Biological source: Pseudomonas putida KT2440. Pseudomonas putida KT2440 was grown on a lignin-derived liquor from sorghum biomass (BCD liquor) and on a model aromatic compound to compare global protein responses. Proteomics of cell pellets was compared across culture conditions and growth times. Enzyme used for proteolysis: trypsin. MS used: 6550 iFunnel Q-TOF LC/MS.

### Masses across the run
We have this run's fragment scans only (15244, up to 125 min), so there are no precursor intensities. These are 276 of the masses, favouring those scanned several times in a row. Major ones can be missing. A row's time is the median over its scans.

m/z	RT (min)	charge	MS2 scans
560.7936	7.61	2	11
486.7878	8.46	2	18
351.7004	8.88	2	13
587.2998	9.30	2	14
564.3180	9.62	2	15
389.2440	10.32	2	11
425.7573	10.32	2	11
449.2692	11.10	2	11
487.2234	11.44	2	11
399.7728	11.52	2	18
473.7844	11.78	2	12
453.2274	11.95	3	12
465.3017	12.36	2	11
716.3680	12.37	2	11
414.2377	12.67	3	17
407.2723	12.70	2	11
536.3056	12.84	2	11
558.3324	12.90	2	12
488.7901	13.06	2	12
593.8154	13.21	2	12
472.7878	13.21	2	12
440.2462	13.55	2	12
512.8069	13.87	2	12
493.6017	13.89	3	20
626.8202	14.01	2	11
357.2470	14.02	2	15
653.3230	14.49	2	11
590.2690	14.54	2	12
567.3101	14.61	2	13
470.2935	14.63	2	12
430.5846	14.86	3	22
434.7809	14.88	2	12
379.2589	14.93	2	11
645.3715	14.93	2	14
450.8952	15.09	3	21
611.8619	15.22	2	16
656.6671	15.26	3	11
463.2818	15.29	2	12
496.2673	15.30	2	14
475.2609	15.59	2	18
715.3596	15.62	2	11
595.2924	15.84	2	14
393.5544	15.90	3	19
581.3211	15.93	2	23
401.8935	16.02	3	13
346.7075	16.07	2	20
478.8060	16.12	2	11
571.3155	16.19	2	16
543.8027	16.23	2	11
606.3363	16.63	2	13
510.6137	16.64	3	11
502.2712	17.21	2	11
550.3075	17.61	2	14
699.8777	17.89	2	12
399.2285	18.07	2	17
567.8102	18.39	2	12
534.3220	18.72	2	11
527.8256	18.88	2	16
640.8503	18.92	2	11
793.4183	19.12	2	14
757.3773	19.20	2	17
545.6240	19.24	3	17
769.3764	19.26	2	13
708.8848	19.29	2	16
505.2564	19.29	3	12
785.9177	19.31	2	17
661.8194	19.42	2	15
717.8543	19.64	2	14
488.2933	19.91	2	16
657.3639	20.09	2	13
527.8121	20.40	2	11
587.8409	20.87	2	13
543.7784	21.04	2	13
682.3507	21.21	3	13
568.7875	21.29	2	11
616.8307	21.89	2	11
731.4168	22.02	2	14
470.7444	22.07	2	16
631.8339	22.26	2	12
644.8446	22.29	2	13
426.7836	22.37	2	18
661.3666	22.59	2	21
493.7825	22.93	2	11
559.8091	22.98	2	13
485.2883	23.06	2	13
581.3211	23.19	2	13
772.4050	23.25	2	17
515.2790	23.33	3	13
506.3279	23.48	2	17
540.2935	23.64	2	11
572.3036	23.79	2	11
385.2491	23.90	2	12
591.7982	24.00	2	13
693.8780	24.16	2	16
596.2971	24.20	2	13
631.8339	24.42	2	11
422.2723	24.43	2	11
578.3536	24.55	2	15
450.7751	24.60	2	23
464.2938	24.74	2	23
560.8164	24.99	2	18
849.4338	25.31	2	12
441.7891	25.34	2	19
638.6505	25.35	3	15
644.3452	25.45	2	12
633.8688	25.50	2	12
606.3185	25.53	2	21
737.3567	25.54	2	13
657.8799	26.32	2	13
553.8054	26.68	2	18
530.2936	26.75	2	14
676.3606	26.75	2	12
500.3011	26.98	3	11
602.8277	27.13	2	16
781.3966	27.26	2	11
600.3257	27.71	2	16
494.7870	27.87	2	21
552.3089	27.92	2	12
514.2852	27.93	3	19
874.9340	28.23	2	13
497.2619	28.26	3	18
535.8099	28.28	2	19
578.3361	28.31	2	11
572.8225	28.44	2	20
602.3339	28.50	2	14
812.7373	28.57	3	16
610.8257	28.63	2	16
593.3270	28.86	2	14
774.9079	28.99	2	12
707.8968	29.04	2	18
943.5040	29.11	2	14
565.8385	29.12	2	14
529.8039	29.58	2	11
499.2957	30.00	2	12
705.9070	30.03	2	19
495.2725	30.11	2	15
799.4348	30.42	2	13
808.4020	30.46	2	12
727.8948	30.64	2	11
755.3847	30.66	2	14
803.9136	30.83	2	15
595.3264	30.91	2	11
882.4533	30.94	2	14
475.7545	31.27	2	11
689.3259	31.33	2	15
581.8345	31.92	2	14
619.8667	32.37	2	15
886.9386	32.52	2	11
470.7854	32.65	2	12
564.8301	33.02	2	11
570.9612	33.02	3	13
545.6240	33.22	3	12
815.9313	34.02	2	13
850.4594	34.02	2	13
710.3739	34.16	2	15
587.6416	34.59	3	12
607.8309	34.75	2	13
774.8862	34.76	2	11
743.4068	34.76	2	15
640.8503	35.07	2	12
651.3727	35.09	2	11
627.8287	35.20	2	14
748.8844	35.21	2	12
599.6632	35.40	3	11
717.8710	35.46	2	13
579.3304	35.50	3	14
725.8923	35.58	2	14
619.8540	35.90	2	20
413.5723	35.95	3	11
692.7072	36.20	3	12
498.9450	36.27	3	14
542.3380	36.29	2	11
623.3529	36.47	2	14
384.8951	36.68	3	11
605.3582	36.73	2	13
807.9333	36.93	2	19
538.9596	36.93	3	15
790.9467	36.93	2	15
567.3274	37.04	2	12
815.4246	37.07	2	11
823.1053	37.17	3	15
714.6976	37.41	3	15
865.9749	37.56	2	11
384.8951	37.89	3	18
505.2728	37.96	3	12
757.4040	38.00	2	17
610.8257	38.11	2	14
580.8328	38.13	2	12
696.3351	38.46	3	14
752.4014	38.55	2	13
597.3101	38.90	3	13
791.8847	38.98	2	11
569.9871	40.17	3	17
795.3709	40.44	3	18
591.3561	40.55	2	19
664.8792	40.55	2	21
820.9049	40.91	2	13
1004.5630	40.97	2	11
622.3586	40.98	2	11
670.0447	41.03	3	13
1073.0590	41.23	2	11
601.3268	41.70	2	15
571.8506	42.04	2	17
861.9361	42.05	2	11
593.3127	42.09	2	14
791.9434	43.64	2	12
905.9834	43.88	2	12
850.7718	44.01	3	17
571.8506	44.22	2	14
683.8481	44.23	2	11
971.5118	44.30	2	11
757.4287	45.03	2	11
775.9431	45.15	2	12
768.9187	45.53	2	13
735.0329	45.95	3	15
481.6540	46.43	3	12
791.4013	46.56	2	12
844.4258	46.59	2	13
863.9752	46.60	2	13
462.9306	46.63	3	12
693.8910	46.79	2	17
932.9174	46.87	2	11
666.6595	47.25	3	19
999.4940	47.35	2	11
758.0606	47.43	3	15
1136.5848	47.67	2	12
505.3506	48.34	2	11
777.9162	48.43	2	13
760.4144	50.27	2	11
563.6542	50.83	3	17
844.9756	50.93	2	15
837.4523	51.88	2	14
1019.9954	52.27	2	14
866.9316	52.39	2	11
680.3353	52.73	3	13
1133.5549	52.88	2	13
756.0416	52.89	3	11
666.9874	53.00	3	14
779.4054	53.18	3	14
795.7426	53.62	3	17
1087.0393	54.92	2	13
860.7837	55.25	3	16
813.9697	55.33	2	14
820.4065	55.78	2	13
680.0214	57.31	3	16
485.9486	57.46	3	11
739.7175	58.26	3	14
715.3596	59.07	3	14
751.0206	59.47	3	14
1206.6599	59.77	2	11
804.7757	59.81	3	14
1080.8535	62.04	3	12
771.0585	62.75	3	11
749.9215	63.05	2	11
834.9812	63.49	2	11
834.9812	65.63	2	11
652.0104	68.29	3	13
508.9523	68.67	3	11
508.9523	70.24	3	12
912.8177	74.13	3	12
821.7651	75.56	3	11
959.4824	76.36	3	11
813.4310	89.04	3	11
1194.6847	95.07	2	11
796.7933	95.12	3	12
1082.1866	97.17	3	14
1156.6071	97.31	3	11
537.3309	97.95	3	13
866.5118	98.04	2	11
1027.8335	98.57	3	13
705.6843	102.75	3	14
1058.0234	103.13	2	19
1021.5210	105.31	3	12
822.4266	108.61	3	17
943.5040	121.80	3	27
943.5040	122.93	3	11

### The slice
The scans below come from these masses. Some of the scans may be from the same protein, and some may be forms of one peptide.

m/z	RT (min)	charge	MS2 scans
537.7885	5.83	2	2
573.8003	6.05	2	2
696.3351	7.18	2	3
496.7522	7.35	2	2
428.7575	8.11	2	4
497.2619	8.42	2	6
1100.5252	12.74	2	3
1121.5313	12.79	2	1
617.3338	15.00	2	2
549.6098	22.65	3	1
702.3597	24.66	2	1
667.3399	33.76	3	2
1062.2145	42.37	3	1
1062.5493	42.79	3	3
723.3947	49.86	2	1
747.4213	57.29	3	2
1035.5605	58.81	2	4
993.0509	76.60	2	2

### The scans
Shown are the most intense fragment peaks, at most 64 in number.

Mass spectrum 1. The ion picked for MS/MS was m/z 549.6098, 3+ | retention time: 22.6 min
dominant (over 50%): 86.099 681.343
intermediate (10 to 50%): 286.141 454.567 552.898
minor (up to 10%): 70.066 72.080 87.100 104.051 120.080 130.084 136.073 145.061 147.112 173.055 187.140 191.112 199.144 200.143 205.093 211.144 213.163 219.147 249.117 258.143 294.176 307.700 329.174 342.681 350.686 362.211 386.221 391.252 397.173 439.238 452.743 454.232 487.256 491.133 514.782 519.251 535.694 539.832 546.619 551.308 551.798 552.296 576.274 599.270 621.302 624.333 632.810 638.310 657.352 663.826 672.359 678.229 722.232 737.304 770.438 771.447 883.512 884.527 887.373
Peaks accounted for: y1 +K 147.112, y2 +F 294.176, y8++ 519.251, y9++ +N 576.274, y10++ +I 632.810, y11++ +P 681.343, y11+++ 454.567, b2 +DG 173.055, b3 +L 286.141, y1-NH3 130.084, a2 145.061, a3 258.143, internal LP 211.144, immonium P 70.066, immonium L/I 86.099, immonium F 120.080, immonium Y 136.073
Candidate: DGLPINNHSELYFK
Confidence in the match: very high
Lower-ranked matches: none found
From: Surface adhesion protein (PP_0168, Q88RG2)

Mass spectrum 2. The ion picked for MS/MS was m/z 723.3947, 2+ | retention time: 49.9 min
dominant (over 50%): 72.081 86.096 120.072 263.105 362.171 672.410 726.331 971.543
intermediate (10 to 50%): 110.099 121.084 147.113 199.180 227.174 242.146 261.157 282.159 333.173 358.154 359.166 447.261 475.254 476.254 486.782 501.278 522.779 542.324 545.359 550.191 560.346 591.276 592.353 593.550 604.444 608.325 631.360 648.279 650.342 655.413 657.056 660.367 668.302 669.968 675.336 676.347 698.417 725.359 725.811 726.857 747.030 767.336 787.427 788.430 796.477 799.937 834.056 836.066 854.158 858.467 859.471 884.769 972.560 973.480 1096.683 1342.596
Peaks accounted for: y1 +K 147.113, y6 672.410, y7 +D 787.427, y8 +A 858.467, y9 +I 971.543, y11++ +VI 592.353, b2 +FD 263.105, b3 +V 362.171, b4 +I 475.254, a4 447.261, immonium V 72.081, immonium L/I 86.096, y8 13C 859.471
Candidate: FDVIIADPPAFIK
Confidence in the match: high
Lower-ranked matches: none found
From: Ribosomal RNA large subunit methyltransferase I (rlmI, Q88CQ3)

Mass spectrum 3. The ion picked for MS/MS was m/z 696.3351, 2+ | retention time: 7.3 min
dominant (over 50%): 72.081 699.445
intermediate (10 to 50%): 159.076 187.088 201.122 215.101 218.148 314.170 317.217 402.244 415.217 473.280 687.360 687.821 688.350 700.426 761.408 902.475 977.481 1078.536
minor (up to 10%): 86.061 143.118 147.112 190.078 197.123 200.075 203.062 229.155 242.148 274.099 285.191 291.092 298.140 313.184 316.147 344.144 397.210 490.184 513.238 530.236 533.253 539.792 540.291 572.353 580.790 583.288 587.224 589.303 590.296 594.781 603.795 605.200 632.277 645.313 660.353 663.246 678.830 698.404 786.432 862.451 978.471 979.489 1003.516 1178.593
Peaks accounted for: y1 +K 147.112, y2 +A 218.148, y3 +V 317.217, y6 +DEV 660.353, y7 +T 761.408, y8 +T 862.451, y9 +D 977.481, y10 +T 1078.536, y11++ +V 589.303, b2 +VD 215.101, b3 +V 314.170, b4 +T 415.217, b5 +D 530.236, y2-NH3 201.122, y11-NH3++ 580.790, b4-H2O 397.210, internal DVT-H2O 298.140, internal DVT 316.147, internal DEV 344.144, immonium V 72.081
Candidate: VDVTDTTDEVVAK
Confidence in the match: high
Lower-ranked matches: none found
From: Surface adhesion protein (PP_0168, Q88RG2)

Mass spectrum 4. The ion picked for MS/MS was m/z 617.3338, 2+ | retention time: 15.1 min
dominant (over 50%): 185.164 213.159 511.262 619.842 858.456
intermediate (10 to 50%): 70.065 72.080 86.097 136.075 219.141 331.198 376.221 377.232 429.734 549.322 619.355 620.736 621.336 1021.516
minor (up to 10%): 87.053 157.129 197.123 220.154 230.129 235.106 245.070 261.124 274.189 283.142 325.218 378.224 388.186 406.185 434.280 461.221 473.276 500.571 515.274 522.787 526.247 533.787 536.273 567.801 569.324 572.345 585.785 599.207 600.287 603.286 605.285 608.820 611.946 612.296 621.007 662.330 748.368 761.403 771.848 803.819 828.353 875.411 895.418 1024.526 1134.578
Peaks accounted for: y6 662.330, y7 +V 761.403, y8 +P 858.456, y8++ 429.734, y9 +Y 1021.516, y9++ 511.262, y10++ +L 567.801, b2 +VL 213.159, b3 +Y 376.221, b4 +P 473.276, b5 +V 572.345, a2 185.164, precursor-NH3++ 608.820, internal YP 261.124, immonium P 70.065, immonium V 72.080, immonium L/I 86.097, immonium Y 136.075
Candidate: VLYPVSEAIDK
Confidence in the match: very high
Lower-ranked matches: none found
From: Citrate synthase (prpC, Q88KF5)

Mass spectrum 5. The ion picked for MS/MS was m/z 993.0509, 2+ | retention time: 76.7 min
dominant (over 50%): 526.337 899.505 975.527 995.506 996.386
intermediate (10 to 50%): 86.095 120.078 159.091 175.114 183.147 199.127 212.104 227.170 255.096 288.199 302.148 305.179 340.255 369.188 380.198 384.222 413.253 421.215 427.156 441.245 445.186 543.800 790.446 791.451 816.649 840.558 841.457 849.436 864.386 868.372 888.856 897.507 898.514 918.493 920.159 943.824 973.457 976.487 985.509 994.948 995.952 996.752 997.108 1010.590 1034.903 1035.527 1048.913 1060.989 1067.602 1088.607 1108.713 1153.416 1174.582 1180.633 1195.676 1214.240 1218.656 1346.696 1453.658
Peaks accounted for: y2 +IR 288.199, y6 790.446, y7 +Q 918.493, y8 +G 975.527, y9 +I 1088.607, y11 +EE 1346.696, b3 +ILW 413.253, b4 +L 526.337, b7 +LEE 897.507, b8 +I 1010.590, b9 +G 1067.602, b10 +Q 1195.676, immonium L/I 86.095, immonium W 159.091
Candidate: ILWLLEEIGQPYEIIR
Confidence in the match: very high
Lower-ranked matches: none found
From: Glutathione S-transferase family protein (PP_2474, Q88K19)

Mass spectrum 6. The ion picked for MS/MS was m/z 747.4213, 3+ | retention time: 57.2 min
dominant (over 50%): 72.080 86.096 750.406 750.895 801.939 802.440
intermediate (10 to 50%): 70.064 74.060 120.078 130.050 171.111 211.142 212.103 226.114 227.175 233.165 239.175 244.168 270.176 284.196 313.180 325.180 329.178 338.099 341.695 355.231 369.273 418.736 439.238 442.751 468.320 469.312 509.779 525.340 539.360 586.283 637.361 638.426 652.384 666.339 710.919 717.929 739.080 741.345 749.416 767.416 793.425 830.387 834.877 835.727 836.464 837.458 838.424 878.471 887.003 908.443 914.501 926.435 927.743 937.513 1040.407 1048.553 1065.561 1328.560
Peaks accounted for: y1++ +K 74.060, y2 +P 244.168, y7++ 341.695, y9 +PG 836.464, y9++ 418.736, y10 +T 937.513, y11 +Q 1065.561, y16++ 801.939, y18++ +AV 887.003, b2 +AV 171.111, b3 +L 284.196, b5 +IA 468.320, b6 +A 539.360, b7 +V 638.426, y11-NH3 1048.553, y16-NH3++ 793.425, y18-NH3++ 878.471, internal PGG 212.103, internal PPLM 439.238, immonium P 70.064, immonium V 72.080, immonium L/I 86.096, y16++ 13C 802.440
Candidate: AVLIAAVPPLMVQTPGNPGGLPK
Confidence in the match: high
Lower-ranked matches: none found
From: Non-heme chloroperoxidase (cpo, Q88FR2)

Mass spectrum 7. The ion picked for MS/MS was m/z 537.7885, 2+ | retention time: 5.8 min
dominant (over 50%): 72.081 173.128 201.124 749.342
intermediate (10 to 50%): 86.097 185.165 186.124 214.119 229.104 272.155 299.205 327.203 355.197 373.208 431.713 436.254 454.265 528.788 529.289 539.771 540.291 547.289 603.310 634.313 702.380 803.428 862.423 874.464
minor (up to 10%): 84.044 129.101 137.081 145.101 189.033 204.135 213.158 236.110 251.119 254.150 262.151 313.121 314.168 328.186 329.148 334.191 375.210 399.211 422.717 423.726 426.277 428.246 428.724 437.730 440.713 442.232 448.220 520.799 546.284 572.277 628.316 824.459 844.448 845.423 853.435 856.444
Peaks accounted for: y2 +GK 204.135, y6 546.284, y7 +G 603.310, y8 +V 702.380, y9 +T 803.428, y10 +A 874.464, y10++ 437.730, b2 +SI 201.124, b4 +AT 373.208, y1-H2O 129.101, y2-H2O 186.124, y10-H2O 856.444, y10-H2O++ 428.724, b3-H2O 254.150, b4-H2O 355.197, b5-H2O 454.265, b10-H2O 853.435, a2 173.128, precursor-H2O++ 528.788, internal VGG 214.119, immonium V 72.081, immonium L/I 86.097
Candidate: SIATVGGADVGK
Confidence in the match: very high
Lower-ranked matches: none found
From: Surface adhesion protein (PP_0168, Q88RG2)

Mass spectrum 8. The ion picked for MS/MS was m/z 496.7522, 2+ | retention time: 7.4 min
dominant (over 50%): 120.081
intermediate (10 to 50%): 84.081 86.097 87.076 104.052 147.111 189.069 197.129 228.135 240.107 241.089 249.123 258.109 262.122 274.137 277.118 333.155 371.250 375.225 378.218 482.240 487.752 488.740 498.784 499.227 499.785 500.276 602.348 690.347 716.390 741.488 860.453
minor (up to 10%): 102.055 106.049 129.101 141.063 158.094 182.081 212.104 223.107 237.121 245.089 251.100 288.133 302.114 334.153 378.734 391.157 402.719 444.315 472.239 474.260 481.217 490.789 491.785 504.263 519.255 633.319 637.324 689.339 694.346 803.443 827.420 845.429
Peaks accounted for: y1 +K 147.111, y3 +LD 375.225, y5 +LN 602.348, y6 +N 716.390, y7 +E 845.429, b2 +FE 277.118, b3 +N 391.157, y1-H2O 129.101, y4-NH3 472.239, y7-H2O 827.420, a2 249.123, precursor-H2O++ 487.752, immonium K-NH3 84.081, immonium L/I 86.097, immonium E 102.055, immonium F 120.081
Candidate: FENLNLDK
Confidence in the match: high
Lower-ranked matches: none found
From: Surface adhesion protein (PP_0168, Q88RG2)

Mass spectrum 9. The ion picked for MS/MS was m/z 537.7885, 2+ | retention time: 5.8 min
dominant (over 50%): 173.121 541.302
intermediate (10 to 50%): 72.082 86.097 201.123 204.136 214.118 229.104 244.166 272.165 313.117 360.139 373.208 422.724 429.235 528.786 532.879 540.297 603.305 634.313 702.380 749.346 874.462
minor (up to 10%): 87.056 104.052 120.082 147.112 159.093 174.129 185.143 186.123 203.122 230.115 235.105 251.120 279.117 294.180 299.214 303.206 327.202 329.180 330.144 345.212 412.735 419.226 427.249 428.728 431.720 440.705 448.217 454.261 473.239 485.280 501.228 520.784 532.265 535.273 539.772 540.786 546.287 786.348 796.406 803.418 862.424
Same precursor as scan 7 and at about the same time. Shared peaks include that scan's b2, b4, y2, y6, y7, y8, y9 and y10.
Peaks accounted for: y1 +K 147.112, y2 +G 204.136, y3 +V 303.206, y6 +GAD 546.287, y7 +G 603.305, y8 +V 702.380, y9 +T 803.418, y10 +A 874.462, b2 +SI 201.123, b3 +A 272.165, b4 +T 373.208, y2-H2O 186.123, y10-H2O++ 428.728, y11-H2O++ 485.280, b5-H2O 454.261, a3 244.166, a4 345.212, precursor-H2O++ 528.786, internal VGG 214.118, internal ATVG 329.180, immonium V 72.082, immonium L/I 86.097
Candidate: SIATVGGADVGK
Confidence in the match: very high
Lower-ranked matches: none found
From: Surface adhesion protein (PP_0168, Q88RG2)

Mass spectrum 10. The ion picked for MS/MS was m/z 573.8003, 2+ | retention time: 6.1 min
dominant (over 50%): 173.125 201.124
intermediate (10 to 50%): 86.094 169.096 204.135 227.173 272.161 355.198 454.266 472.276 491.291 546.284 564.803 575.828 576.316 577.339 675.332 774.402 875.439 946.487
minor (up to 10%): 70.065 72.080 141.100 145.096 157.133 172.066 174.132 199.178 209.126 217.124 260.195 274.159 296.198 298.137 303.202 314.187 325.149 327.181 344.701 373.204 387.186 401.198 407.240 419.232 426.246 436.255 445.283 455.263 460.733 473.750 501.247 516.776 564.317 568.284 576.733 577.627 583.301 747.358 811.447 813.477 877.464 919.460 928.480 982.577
Peaks accounted for: y2 +GK 204.135, y3 +V 303.202, y6 +GAD 546.284, y7 +E 675.332, y8 +V 774.402, y9 +T 875.439, y10 +A 946.487, y10++ 473.750, b2 +SI 201.124, b3 +A 272.161, b4 +T 373.204, b5 +V 472.276, y4-NH3 401.198, y10-H2O 928.480, b4-H2O 355.198, b5-H2O 454.266, b6-H2O 583.301, precursor-H2O++ 564.803, internal TVEG 387.186, immonium V 72.080, immonium L/I 86.094
Candidate: SIATVEGADVGK
Confidence in the match: very high
Lower-ranked matches: none found
From: Surface adhesion protein (PP_0168, Q88RG2)

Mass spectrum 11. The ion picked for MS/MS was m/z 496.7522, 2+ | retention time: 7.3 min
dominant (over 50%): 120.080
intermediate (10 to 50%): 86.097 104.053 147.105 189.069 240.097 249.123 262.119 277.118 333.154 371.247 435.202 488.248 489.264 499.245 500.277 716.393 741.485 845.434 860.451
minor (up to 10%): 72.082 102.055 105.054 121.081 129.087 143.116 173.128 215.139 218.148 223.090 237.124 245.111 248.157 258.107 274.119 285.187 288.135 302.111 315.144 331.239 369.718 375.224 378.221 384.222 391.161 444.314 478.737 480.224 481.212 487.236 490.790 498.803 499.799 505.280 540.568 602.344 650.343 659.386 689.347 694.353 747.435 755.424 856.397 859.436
The same precursor as scan 8 and at about the same time. The peaks in common include that scan's b2, b3, y3, y5, y6 and y7.
Peaks accounted for: y3 +LDK 375.224, y4 +N 489.264, y5 +L 602.344, y6 +N 716.393, y7 +E 845.434, b2 +FE 277.118, b3 +N 391.161, y2-NH3 245.111, a2 249.123, precursor-NH3++ 488.248, immonium L/I 86.097, immonium E 102.055, immonium F 120.080
Candidate: FENLNLDK
Confidence in the match: very high
Lower-ranked matches: none found
From: Surface adhesion protein (PP_0168, Q88RG2)

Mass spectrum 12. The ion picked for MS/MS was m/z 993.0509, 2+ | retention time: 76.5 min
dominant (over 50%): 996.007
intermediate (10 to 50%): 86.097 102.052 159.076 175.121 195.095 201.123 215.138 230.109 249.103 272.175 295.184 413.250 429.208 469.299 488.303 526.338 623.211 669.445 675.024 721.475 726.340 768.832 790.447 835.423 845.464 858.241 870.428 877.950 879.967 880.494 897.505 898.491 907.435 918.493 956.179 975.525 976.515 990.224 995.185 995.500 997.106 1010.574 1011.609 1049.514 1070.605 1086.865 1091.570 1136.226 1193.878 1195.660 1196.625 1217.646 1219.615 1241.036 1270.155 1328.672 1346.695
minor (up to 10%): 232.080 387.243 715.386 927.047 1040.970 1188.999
Same precursor as scan 5 and at about the same time. Shared peaks include scan 5's b4, b7, b8, b10, y6, y7, y8 and y11.
Peaks accounted for: y1 +R 175.121, y6 790.447, y7 +Q 918.493, y8 +G 975.525, y10 +EI 1217.646, y11 +E 1346.695, y14++ +WLL 879.967, b3 +ILW 413.250, b4 +L 526.338, b7 +LEE 897.505, b8 +I 1010.574, b10 +GQ 1195.660, y9-H2O 1070.605, y11-H2O 1328.672, immonium L/I 86.097
Candidate: ILWLLEEIGQPYEIIR
Confidence in the match: very high
Lower-ranked matches: none found
From: Glutathione S-transferase family protein (PP_2474, Q88K19)

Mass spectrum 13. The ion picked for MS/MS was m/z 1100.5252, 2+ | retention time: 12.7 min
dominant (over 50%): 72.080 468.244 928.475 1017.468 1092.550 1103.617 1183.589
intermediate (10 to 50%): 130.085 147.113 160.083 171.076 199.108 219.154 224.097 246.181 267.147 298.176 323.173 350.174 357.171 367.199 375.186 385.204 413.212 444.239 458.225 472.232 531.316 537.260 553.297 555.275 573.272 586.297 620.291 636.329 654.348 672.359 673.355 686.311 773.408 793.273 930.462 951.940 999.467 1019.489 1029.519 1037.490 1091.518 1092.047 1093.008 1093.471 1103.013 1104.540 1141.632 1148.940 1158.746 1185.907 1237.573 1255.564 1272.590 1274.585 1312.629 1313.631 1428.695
Peaks accounted for: y1 +K 147.113, y2 +V 246.181, y5 +GDL 531.316, y9 928.475, y10 +T 1029.519, y12 +PG 1183.589, y13 +E 1312.629, y19++ 951.940, b2 +TP 199.108, b3 +V 298.176, b4 +S 385.204, b7 +TSV 672.359, b8 +T 773.408, b10 +DE 1017.468, b13 +PGT 1272.590, y1-NH3 130.085, b4-H2O 367.199, b5-H2O 468.244, b6-H2O 555.275, b7-H2O 654.348, b10-H2O 999.467, precursor-H2O++ 1091.518, internal VSTS 375.186, immonium V 72.080, y13 13C 1313.631
Candidate: TPVSTSVTDEPGTPGNEGDLVK
Confidence in the match: very high
Lower-ranked matches: none found
From: Surface adhesion protein (PP_0168, Q88RG2)

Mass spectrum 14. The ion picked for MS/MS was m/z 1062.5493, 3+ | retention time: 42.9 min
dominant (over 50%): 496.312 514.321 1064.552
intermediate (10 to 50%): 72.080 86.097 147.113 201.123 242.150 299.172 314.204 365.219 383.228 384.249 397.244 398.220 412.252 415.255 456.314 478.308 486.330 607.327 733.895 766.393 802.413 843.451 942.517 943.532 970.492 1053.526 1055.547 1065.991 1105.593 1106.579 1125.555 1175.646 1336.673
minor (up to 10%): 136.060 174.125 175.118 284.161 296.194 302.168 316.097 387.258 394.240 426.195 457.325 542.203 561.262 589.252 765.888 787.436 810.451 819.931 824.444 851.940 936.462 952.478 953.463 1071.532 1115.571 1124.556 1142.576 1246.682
Peaks accounted for: y1 +K 147.113, y4 +PVI 456.314, y8 843.451, y9 +V 942.517, y10 +Y 1105.593, y14++ 765.888, y16++ +TA 851.940, y27++ 1336.673, b2 +TV 201.123, b3 +I 314.204, b4 +T 415.255, b5 +V 514.321, b3-H2O 296.194, b4-H2O 397.244, b5-H2O 496.312, a4 387.258, a5 486.330, internal TVT-H2O 284.161, internal TVT 302.168, internal PDNV 426.195, immonium V 72.080, immonium L/I 86.097
Candidate: TVITVPAN[+0.9840]GTVGTATVTAPDNVYVGTNDPVIK
Confidence in the match: moderate
Lower-ranked matches: TVITVPANGTVGTATVTAPDN[+0.9840]VYVGTNDPVIK (very low)
Same sequence; the site is what is uncertain.
From: Surface adhesion protein (PP_0168, Q88RG2)

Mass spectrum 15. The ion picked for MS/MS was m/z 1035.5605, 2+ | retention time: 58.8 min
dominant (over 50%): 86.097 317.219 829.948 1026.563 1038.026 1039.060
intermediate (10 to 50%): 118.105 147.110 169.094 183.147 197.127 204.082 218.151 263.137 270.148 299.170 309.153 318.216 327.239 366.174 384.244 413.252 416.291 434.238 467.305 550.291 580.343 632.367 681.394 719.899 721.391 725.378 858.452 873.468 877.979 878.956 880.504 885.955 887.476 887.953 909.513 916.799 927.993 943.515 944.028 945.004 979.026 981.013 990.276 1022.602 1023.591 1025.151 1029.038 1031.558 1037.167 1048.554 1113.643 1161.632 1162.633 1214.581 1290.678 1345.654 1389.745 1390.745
Peaks accounted for: y1 +K 147.110, y2 +A 218.151, y3 +V 317.219, y4 +V 416.291, y6 +SE 632.367, y10 1048.554, y11 +I 1161.632, y12 +E 1290.678, y13 +V 1389.745, y16++ +PAT 829.948, y17++ +G 858.452, y19++ +LG 943.515, y20++ +A 979.026, b7 580.343, b8 +T 681.394, b10 +VE 909.513, b11 +I 1022.602, y18-H2O++ 877.979, precursor-H2O++ 1026.563, internal ALGG 299.170, immonium L/I 86.097, y11 13C 1162.633, y13 13C 1390.745
Candidate: LALGGPATVEISDTISEVVAK
Confidence in the match: very high
Lower-ranked matches: none found
From: Surface adhesion protein (PP_0168, Q88RG2)

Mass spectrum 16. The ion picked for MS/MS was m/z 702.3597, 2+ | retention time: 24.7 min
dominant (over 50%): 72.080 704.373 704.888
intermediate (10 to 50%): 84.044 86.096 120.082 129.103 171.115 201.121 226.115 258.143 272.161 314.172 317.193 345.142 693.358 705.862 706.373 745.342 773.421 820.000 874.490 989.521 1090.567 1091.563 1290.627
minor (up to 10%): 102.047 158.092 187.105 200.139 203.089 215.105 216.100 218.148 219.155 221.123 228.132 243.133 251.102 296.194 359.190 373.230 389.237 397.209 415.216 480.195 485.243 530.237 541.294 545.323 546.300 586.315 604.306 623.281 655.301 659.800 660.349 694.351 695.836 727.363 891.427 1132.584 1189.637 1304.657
Peaks accounted for: y2 +AK 218.148, y5 +EVV 545.323, y6 +D 660.349, y8 +TL 874.490, y9 +D 989.521, y10 +T 1090.567, y11 +V 1189.637, y12 +D 1304.657, b2 +VD 215.105, b3 +V 314.172, b4 +T 415.216, b5 +D 530.237, y1-H2O 129.103, y2-H2O 200.139, y2-NH3 201.121, y11-H2O++ 586.315, b4-H2O 397.209, a2 187.105, precursor-H2O++ 693.358, immonium V 72.080, immonium E-H2O 84.044, immonium L/I 86.096, y10 13C 1091.563
Candidate: VDVTDTLDEVVAK
Confidence in the match: very high
Lower-ranked matches: none found
From: Surface adhesion protein (PP_0168, Q88RG2)

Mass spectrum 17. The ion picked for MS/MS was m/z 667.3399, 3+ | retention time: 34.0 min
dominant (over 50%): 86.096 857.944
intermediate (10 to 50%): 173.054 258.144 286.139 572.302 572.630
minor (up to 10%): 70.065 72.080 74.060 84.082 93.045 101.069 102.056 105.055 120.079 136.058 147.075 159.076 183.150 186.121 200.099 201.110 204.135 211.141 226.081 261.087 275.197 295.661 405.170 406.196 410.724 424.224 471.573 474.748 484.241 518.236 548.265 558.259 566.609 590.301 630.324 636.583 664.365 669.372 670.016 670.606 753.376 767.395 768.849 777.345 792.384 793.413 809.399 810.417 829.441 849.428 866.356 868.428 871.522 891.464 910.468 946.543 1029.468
Peaks accounted for: y1++ +K 74.060, y2 +G 204.135, y4 +SD 406.196, y7 +FTL 767.395, y8 +T 868.428, y16++ 857.944, b2 +DG 173.054, b3 +L 286.139, y12-NH3++ 630.324, y16-NH3++ 849.428, a3 258.144, internal SA 159.076, immonium P 70.065, immonium K-NH3 84.082, immonium L/I 86.096, immonium F 120.079
Candidate: DGLPINNHSALTFTLSDGK
Confidence in the match: high
Lower-ranked matches: none found
From: Surface adhesion protein (PP_0168, Q88RG2)

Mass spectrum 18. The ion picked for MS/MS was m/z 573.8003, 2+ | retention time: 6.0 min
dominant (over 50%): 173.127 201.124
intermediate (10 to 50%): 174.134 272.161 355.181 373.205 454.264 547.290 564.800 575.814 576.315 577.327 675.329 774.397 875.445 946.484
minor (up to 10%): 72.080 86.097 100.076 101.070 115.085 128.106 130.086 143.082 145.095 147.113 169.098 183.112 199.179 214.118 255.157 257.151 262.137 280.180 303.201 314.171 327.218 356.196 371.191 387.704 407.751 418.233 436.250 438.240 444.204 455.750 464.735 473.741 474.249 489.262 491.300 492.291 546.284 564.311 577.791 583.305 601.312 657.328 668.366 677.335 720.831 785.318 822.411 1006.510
Same precursor as scan 10 and at about the same time. Shared peaks include scan 10's b4, y3, y6, y7, y8, y9, y10 and y10++.
Peaks accounted for: y1 +K 147.113, y3 +VG 303.201, y4 +D 418.233, y5 +A 489.262, y6 +G 546.284, y7 +E 675.329, y8 +V 774.397, y8++ 387.704, y9 +T 875.445, y10 +A 946.484, y10++ 473.741, b2 +SI 201.124, b3 +A 272.161, b4 +T 373.205, b6 +VE 601.312, y1-NH3 130.086, y7-H2O 657.328, y10-H2O++ 464.735, b2-H2O 183.112, b5-H2O 454.264, b6-H2O 583.305, a2 173.127, precursor-H2O++ 564.800, immonium V 72.080, immonium L/I 86.097
Candidate: SIATVEGADVGK
Confidence in the match: very high
Lower-ranked matches: none found
From: Surface adhesion protein (PP_0168, Q88RG2)

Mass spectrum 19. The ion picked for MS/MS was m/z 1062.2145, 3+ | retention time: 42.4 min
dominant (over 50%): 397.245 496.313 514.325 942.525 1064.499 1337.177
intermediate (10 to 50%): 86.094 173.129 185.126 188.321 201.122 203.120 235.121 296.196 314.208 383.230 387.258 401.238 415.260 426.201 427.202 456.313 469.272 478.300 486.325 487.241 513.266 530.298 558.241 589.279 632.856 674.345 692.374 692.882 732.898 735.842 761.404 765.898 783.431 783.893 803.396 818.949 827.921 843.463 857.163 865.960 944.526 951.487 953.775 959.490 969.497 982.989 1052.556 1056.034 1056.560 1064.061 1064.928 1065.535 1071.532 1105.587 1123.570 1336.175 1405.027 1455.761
Peaks accounted for: y4 456.313, y8 843.463, y9 +V 942.525, y10 +Y 1105.587, y14++ 765.898, y27++ 1336.175, b2 +TV 201.122, b3 +I 314.208, b4 +T 415.260, b5 +V 514.325, b3-H2O 296.196, b4-H2O 397.245, b5-H2O 496.313, a2 173.129, a4 387.258, precursor-NH3+++ 1056.560, internal PDNV 426.201, immonium L/I 86.094
Candidate: TVITVPANGTVGTATVTAPDNVYVGTNDPVIK
Confidence in the match: high
Lower-ranked matches: none found
From: Surface adhesion protein (PP_0168, Q88RG2)

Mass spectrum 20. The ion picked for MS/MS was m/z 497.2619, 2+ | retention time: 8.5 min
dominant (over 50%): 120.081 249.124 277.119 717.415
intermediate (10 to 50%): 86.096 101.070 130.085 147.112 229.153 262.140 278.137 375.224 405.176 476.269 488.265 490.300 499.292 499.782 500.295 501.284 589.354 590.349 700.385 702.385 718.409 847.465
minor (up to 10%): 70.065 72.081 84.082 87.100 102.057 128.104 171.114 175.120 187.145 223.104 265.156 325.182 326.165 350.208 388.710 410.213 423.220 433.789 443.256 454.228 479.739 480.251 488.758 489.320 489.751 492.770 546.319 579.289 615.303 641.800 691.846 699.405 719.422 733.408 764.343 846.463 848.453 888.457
Peaks accounted for: y1 +K 147.112, y2 +D 262.140, y3 +L 375.224, y4 +T 476.269, y5 +L 589.354, y6 +Q 717.415, y7 +E 846.463, b2 +FE 277.119, b3 +Q 405.176, y1-NH3 130.085, y6-H2O 699.405, y6-NH3 700.385, y6-H2O++ 350.208, a2 249.124, precursor-H2O++ 488.265, precursor-NH3++ 488.758, immonium K-NH3 84.082, immonium L/I 86.096, immonium Q 101.070, immonium F 120.081
Candidate: FEQLTLDK
Confidence in the match: very high
Lower-ranked matches: none found
From: Surface adhesion protein (PP_0168, Q88RG2)

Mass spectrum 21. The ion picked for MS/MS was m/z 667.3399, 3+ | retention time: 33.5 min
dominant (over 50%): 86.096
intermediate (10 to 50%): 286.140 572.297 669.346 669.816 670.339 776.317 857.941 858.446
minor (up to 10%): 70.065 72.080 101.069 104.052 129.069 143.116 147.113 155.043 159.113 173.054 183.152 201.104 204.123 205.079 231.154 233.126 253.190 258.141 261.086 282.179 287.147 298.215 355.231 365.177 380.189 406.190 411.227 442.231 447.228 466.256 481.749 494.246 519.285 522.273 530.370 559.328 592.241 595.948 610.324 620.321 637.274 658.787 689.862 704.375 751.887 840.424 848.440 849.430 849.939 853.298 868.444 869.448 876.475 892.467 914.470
Same precursor as scan 17 and at about the same time. The peaks in common include scan 17's b2, b3, y4, y8 and y16++.
Peaks accounted for: y1 +K 147.113, y4 +SDG 406.190, y5 +L 519.285, y6 +T 620.321, y8 +TF 868.444, y16++ 857.941, y16+++ 572.297, y17++ +L 914.470, b2 +DG 173.054, b3 +L 286.140, b6 +PIN 610.324, y16-NH3++ 849.430, b2-H2O 155.043, b4-H2O 365.177, a3 258.141, immonium P 70.065, immonium L/I 86.096, y16-NH3++ 13C 849.939, y16++ 13C 858.446
Candidate: DGLPINNHSALTFTLSDGK
Confidence in the match: high
Lower-ranked matches: none found
From: Surface adhesion protein (PP_0168, Q88RG2)

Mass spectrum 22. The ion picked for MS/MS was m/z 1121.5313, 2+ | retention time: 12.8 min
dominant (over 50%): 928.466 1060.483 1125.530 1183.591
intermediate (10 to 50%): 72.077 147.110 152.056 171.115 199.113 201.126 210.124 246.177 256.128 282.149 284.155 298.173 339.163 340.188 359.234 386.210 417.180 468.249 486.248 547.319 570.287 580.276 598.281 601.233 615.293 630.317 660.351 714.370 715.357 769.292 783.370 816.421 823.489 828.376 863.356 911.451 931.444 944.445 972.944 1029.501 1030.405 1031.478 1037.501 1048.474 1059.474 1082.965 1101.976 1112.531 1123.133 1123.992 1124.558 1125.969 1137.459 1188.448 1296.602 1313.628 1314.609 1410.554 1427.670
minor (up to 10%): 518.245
Peaks accounted for: y1 +K 147.110, y2 +V 246.177, y6 660.351, y9 +PGN 928.466, y10 +T 1029.501, y12 +PG 1183.591, y14 +DE 1427.670, y19++ 972.944, b3 +TPV 298.173, b5 +ST 486.248, b6 +E 615.293, b7 +V 714.370, b10 +TDE 1059.474, b13 +PGT 1314.609, y9-NH3 911.451, b5-H2O 468.249, b13-H2O 1296.602, a2 171.115, a10 1031.478, precursor-H2O++ 1112.531, internal PGT 256.128
Candidate: TPVSTEVTDEPGTPGNEGDIVK
Confidence in the match: moderate
Lower-ranked matches: TPVSTEVTDEPGTPGNEGDLVK (very low)
The I/L forms fit the peaks equally well.
From: Surface adhesion protein (PP_0168, Q88RG2)

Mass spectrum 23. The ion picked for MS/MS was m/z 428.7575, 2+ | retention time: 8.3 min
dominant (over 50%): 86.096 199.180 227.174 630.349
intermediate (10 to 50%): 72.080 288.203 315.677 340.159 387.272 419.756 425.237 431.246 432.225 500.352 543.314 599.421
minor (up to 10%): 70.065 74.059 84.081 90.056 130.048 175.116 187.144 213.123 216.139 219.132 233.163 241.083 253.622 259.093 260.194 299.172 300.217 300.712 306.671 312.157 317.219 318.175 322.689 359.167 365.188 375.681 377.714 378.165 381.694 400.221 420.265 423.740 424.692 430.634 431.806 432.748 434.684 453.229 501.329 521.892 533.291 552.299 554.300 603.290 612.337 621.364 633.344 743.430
Peaks accounted for: y3 +LGK 317.219, y5 +DT 533.291, y6 +P 630.349, y6++ 315.677, y7 +L 743.430, b2 +LL 227.174, y6-H2O 612.337, y6-H2O++ 306.671, a2 199.180, precursor-H2O++ 419.756, immonium P 70.065, immonium T 74.059, immonium K-NH3 84.081, immonium L/I 86.096
Candidate: LLPDTLGK
Confidence in the match: low
Lower-ranked matches: none found

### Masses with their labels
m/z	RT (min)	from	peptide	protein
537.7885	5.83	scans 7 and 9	SIATVGGADVGK	Surface adhesion protein (Q88RG2)
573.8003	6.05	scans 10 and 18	SIATVEGADVGK	Surface adhesion protein (Q88RG2)
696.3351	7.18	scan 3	VDVTDTTDEVVAK	Surface adhesion protein (Q88RG2)
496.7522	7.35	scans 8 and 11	FENLNLDK	Surface adhesion protein (Q88RG2)
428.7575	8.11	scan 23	LLPDTLGK (uncertain)	-
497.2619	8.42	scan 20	FEQLTLDK	Surface adhesion protein (Q88RG2)
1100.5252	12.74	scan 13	TPVSTSVTDEPGTPGNEGDLVK	Surface adhesion protein (Q88RG2)
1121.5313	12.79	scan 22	TPVSTEVTDEPGTPGNEGDIVK (I or L uncertain)	Surface adhesion protein (Q88RG2)
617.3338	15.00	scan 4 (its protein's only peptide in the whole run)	VLYPVSEAIDK	prpC (rests on one peptide)
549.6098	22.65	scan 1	DGLPINNHSELYFK	Surface adhesion protein (Q88RG2)
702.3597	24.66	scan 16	VDVTDTLDEVVAK	Surface adhesion protein (Q88RG2)
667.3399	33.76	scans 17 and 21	DGLPINNHSALTFTLSDGK	Surface adhesion protein (Q88RG2)
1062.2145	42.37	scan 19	TVITVPANGTVGTATVTAPDNVYVGTNDPVIK	Surface adhesion protein (Q88RG2)
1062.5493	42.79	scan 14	TVITVPAN[+0.9840]GTVGTATVTAPDNVYVGTNDPVIK (site uncertain)	Surface adhesion protein (Q88RG2)
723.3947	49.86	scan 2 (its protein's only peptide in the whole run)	FDVIIADPPAFIK	rlmI (rests on one peptide)
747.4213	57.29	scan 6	AVLIAAVPPLMVQTPGNPGGLPK	cpo
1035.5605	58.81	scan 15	LALGGPATVEISDTISEVVAK	Surface adhesion protein (Q88RG2)
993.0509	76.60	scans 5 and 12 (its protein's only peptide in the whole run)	ILWLLEEIGQPYEIIR	Glutathione S-transferase family protein (Q88K19) (rests on one peptide)

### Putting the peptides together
- Scans 1, 3, 7, 8, 9, 10, 11, 13, 14, 15, 16, 17, 18, 19, 20, 21 and 22: 12 peptides of Surface adhesion protein (PP_0168, Q88RG2). These scans cover residues 1264-1284, 1307-1320, 1369-1398, 1491-1503, 2805-2817, 2840-2932 and 4006-4017 of its 8682 residues.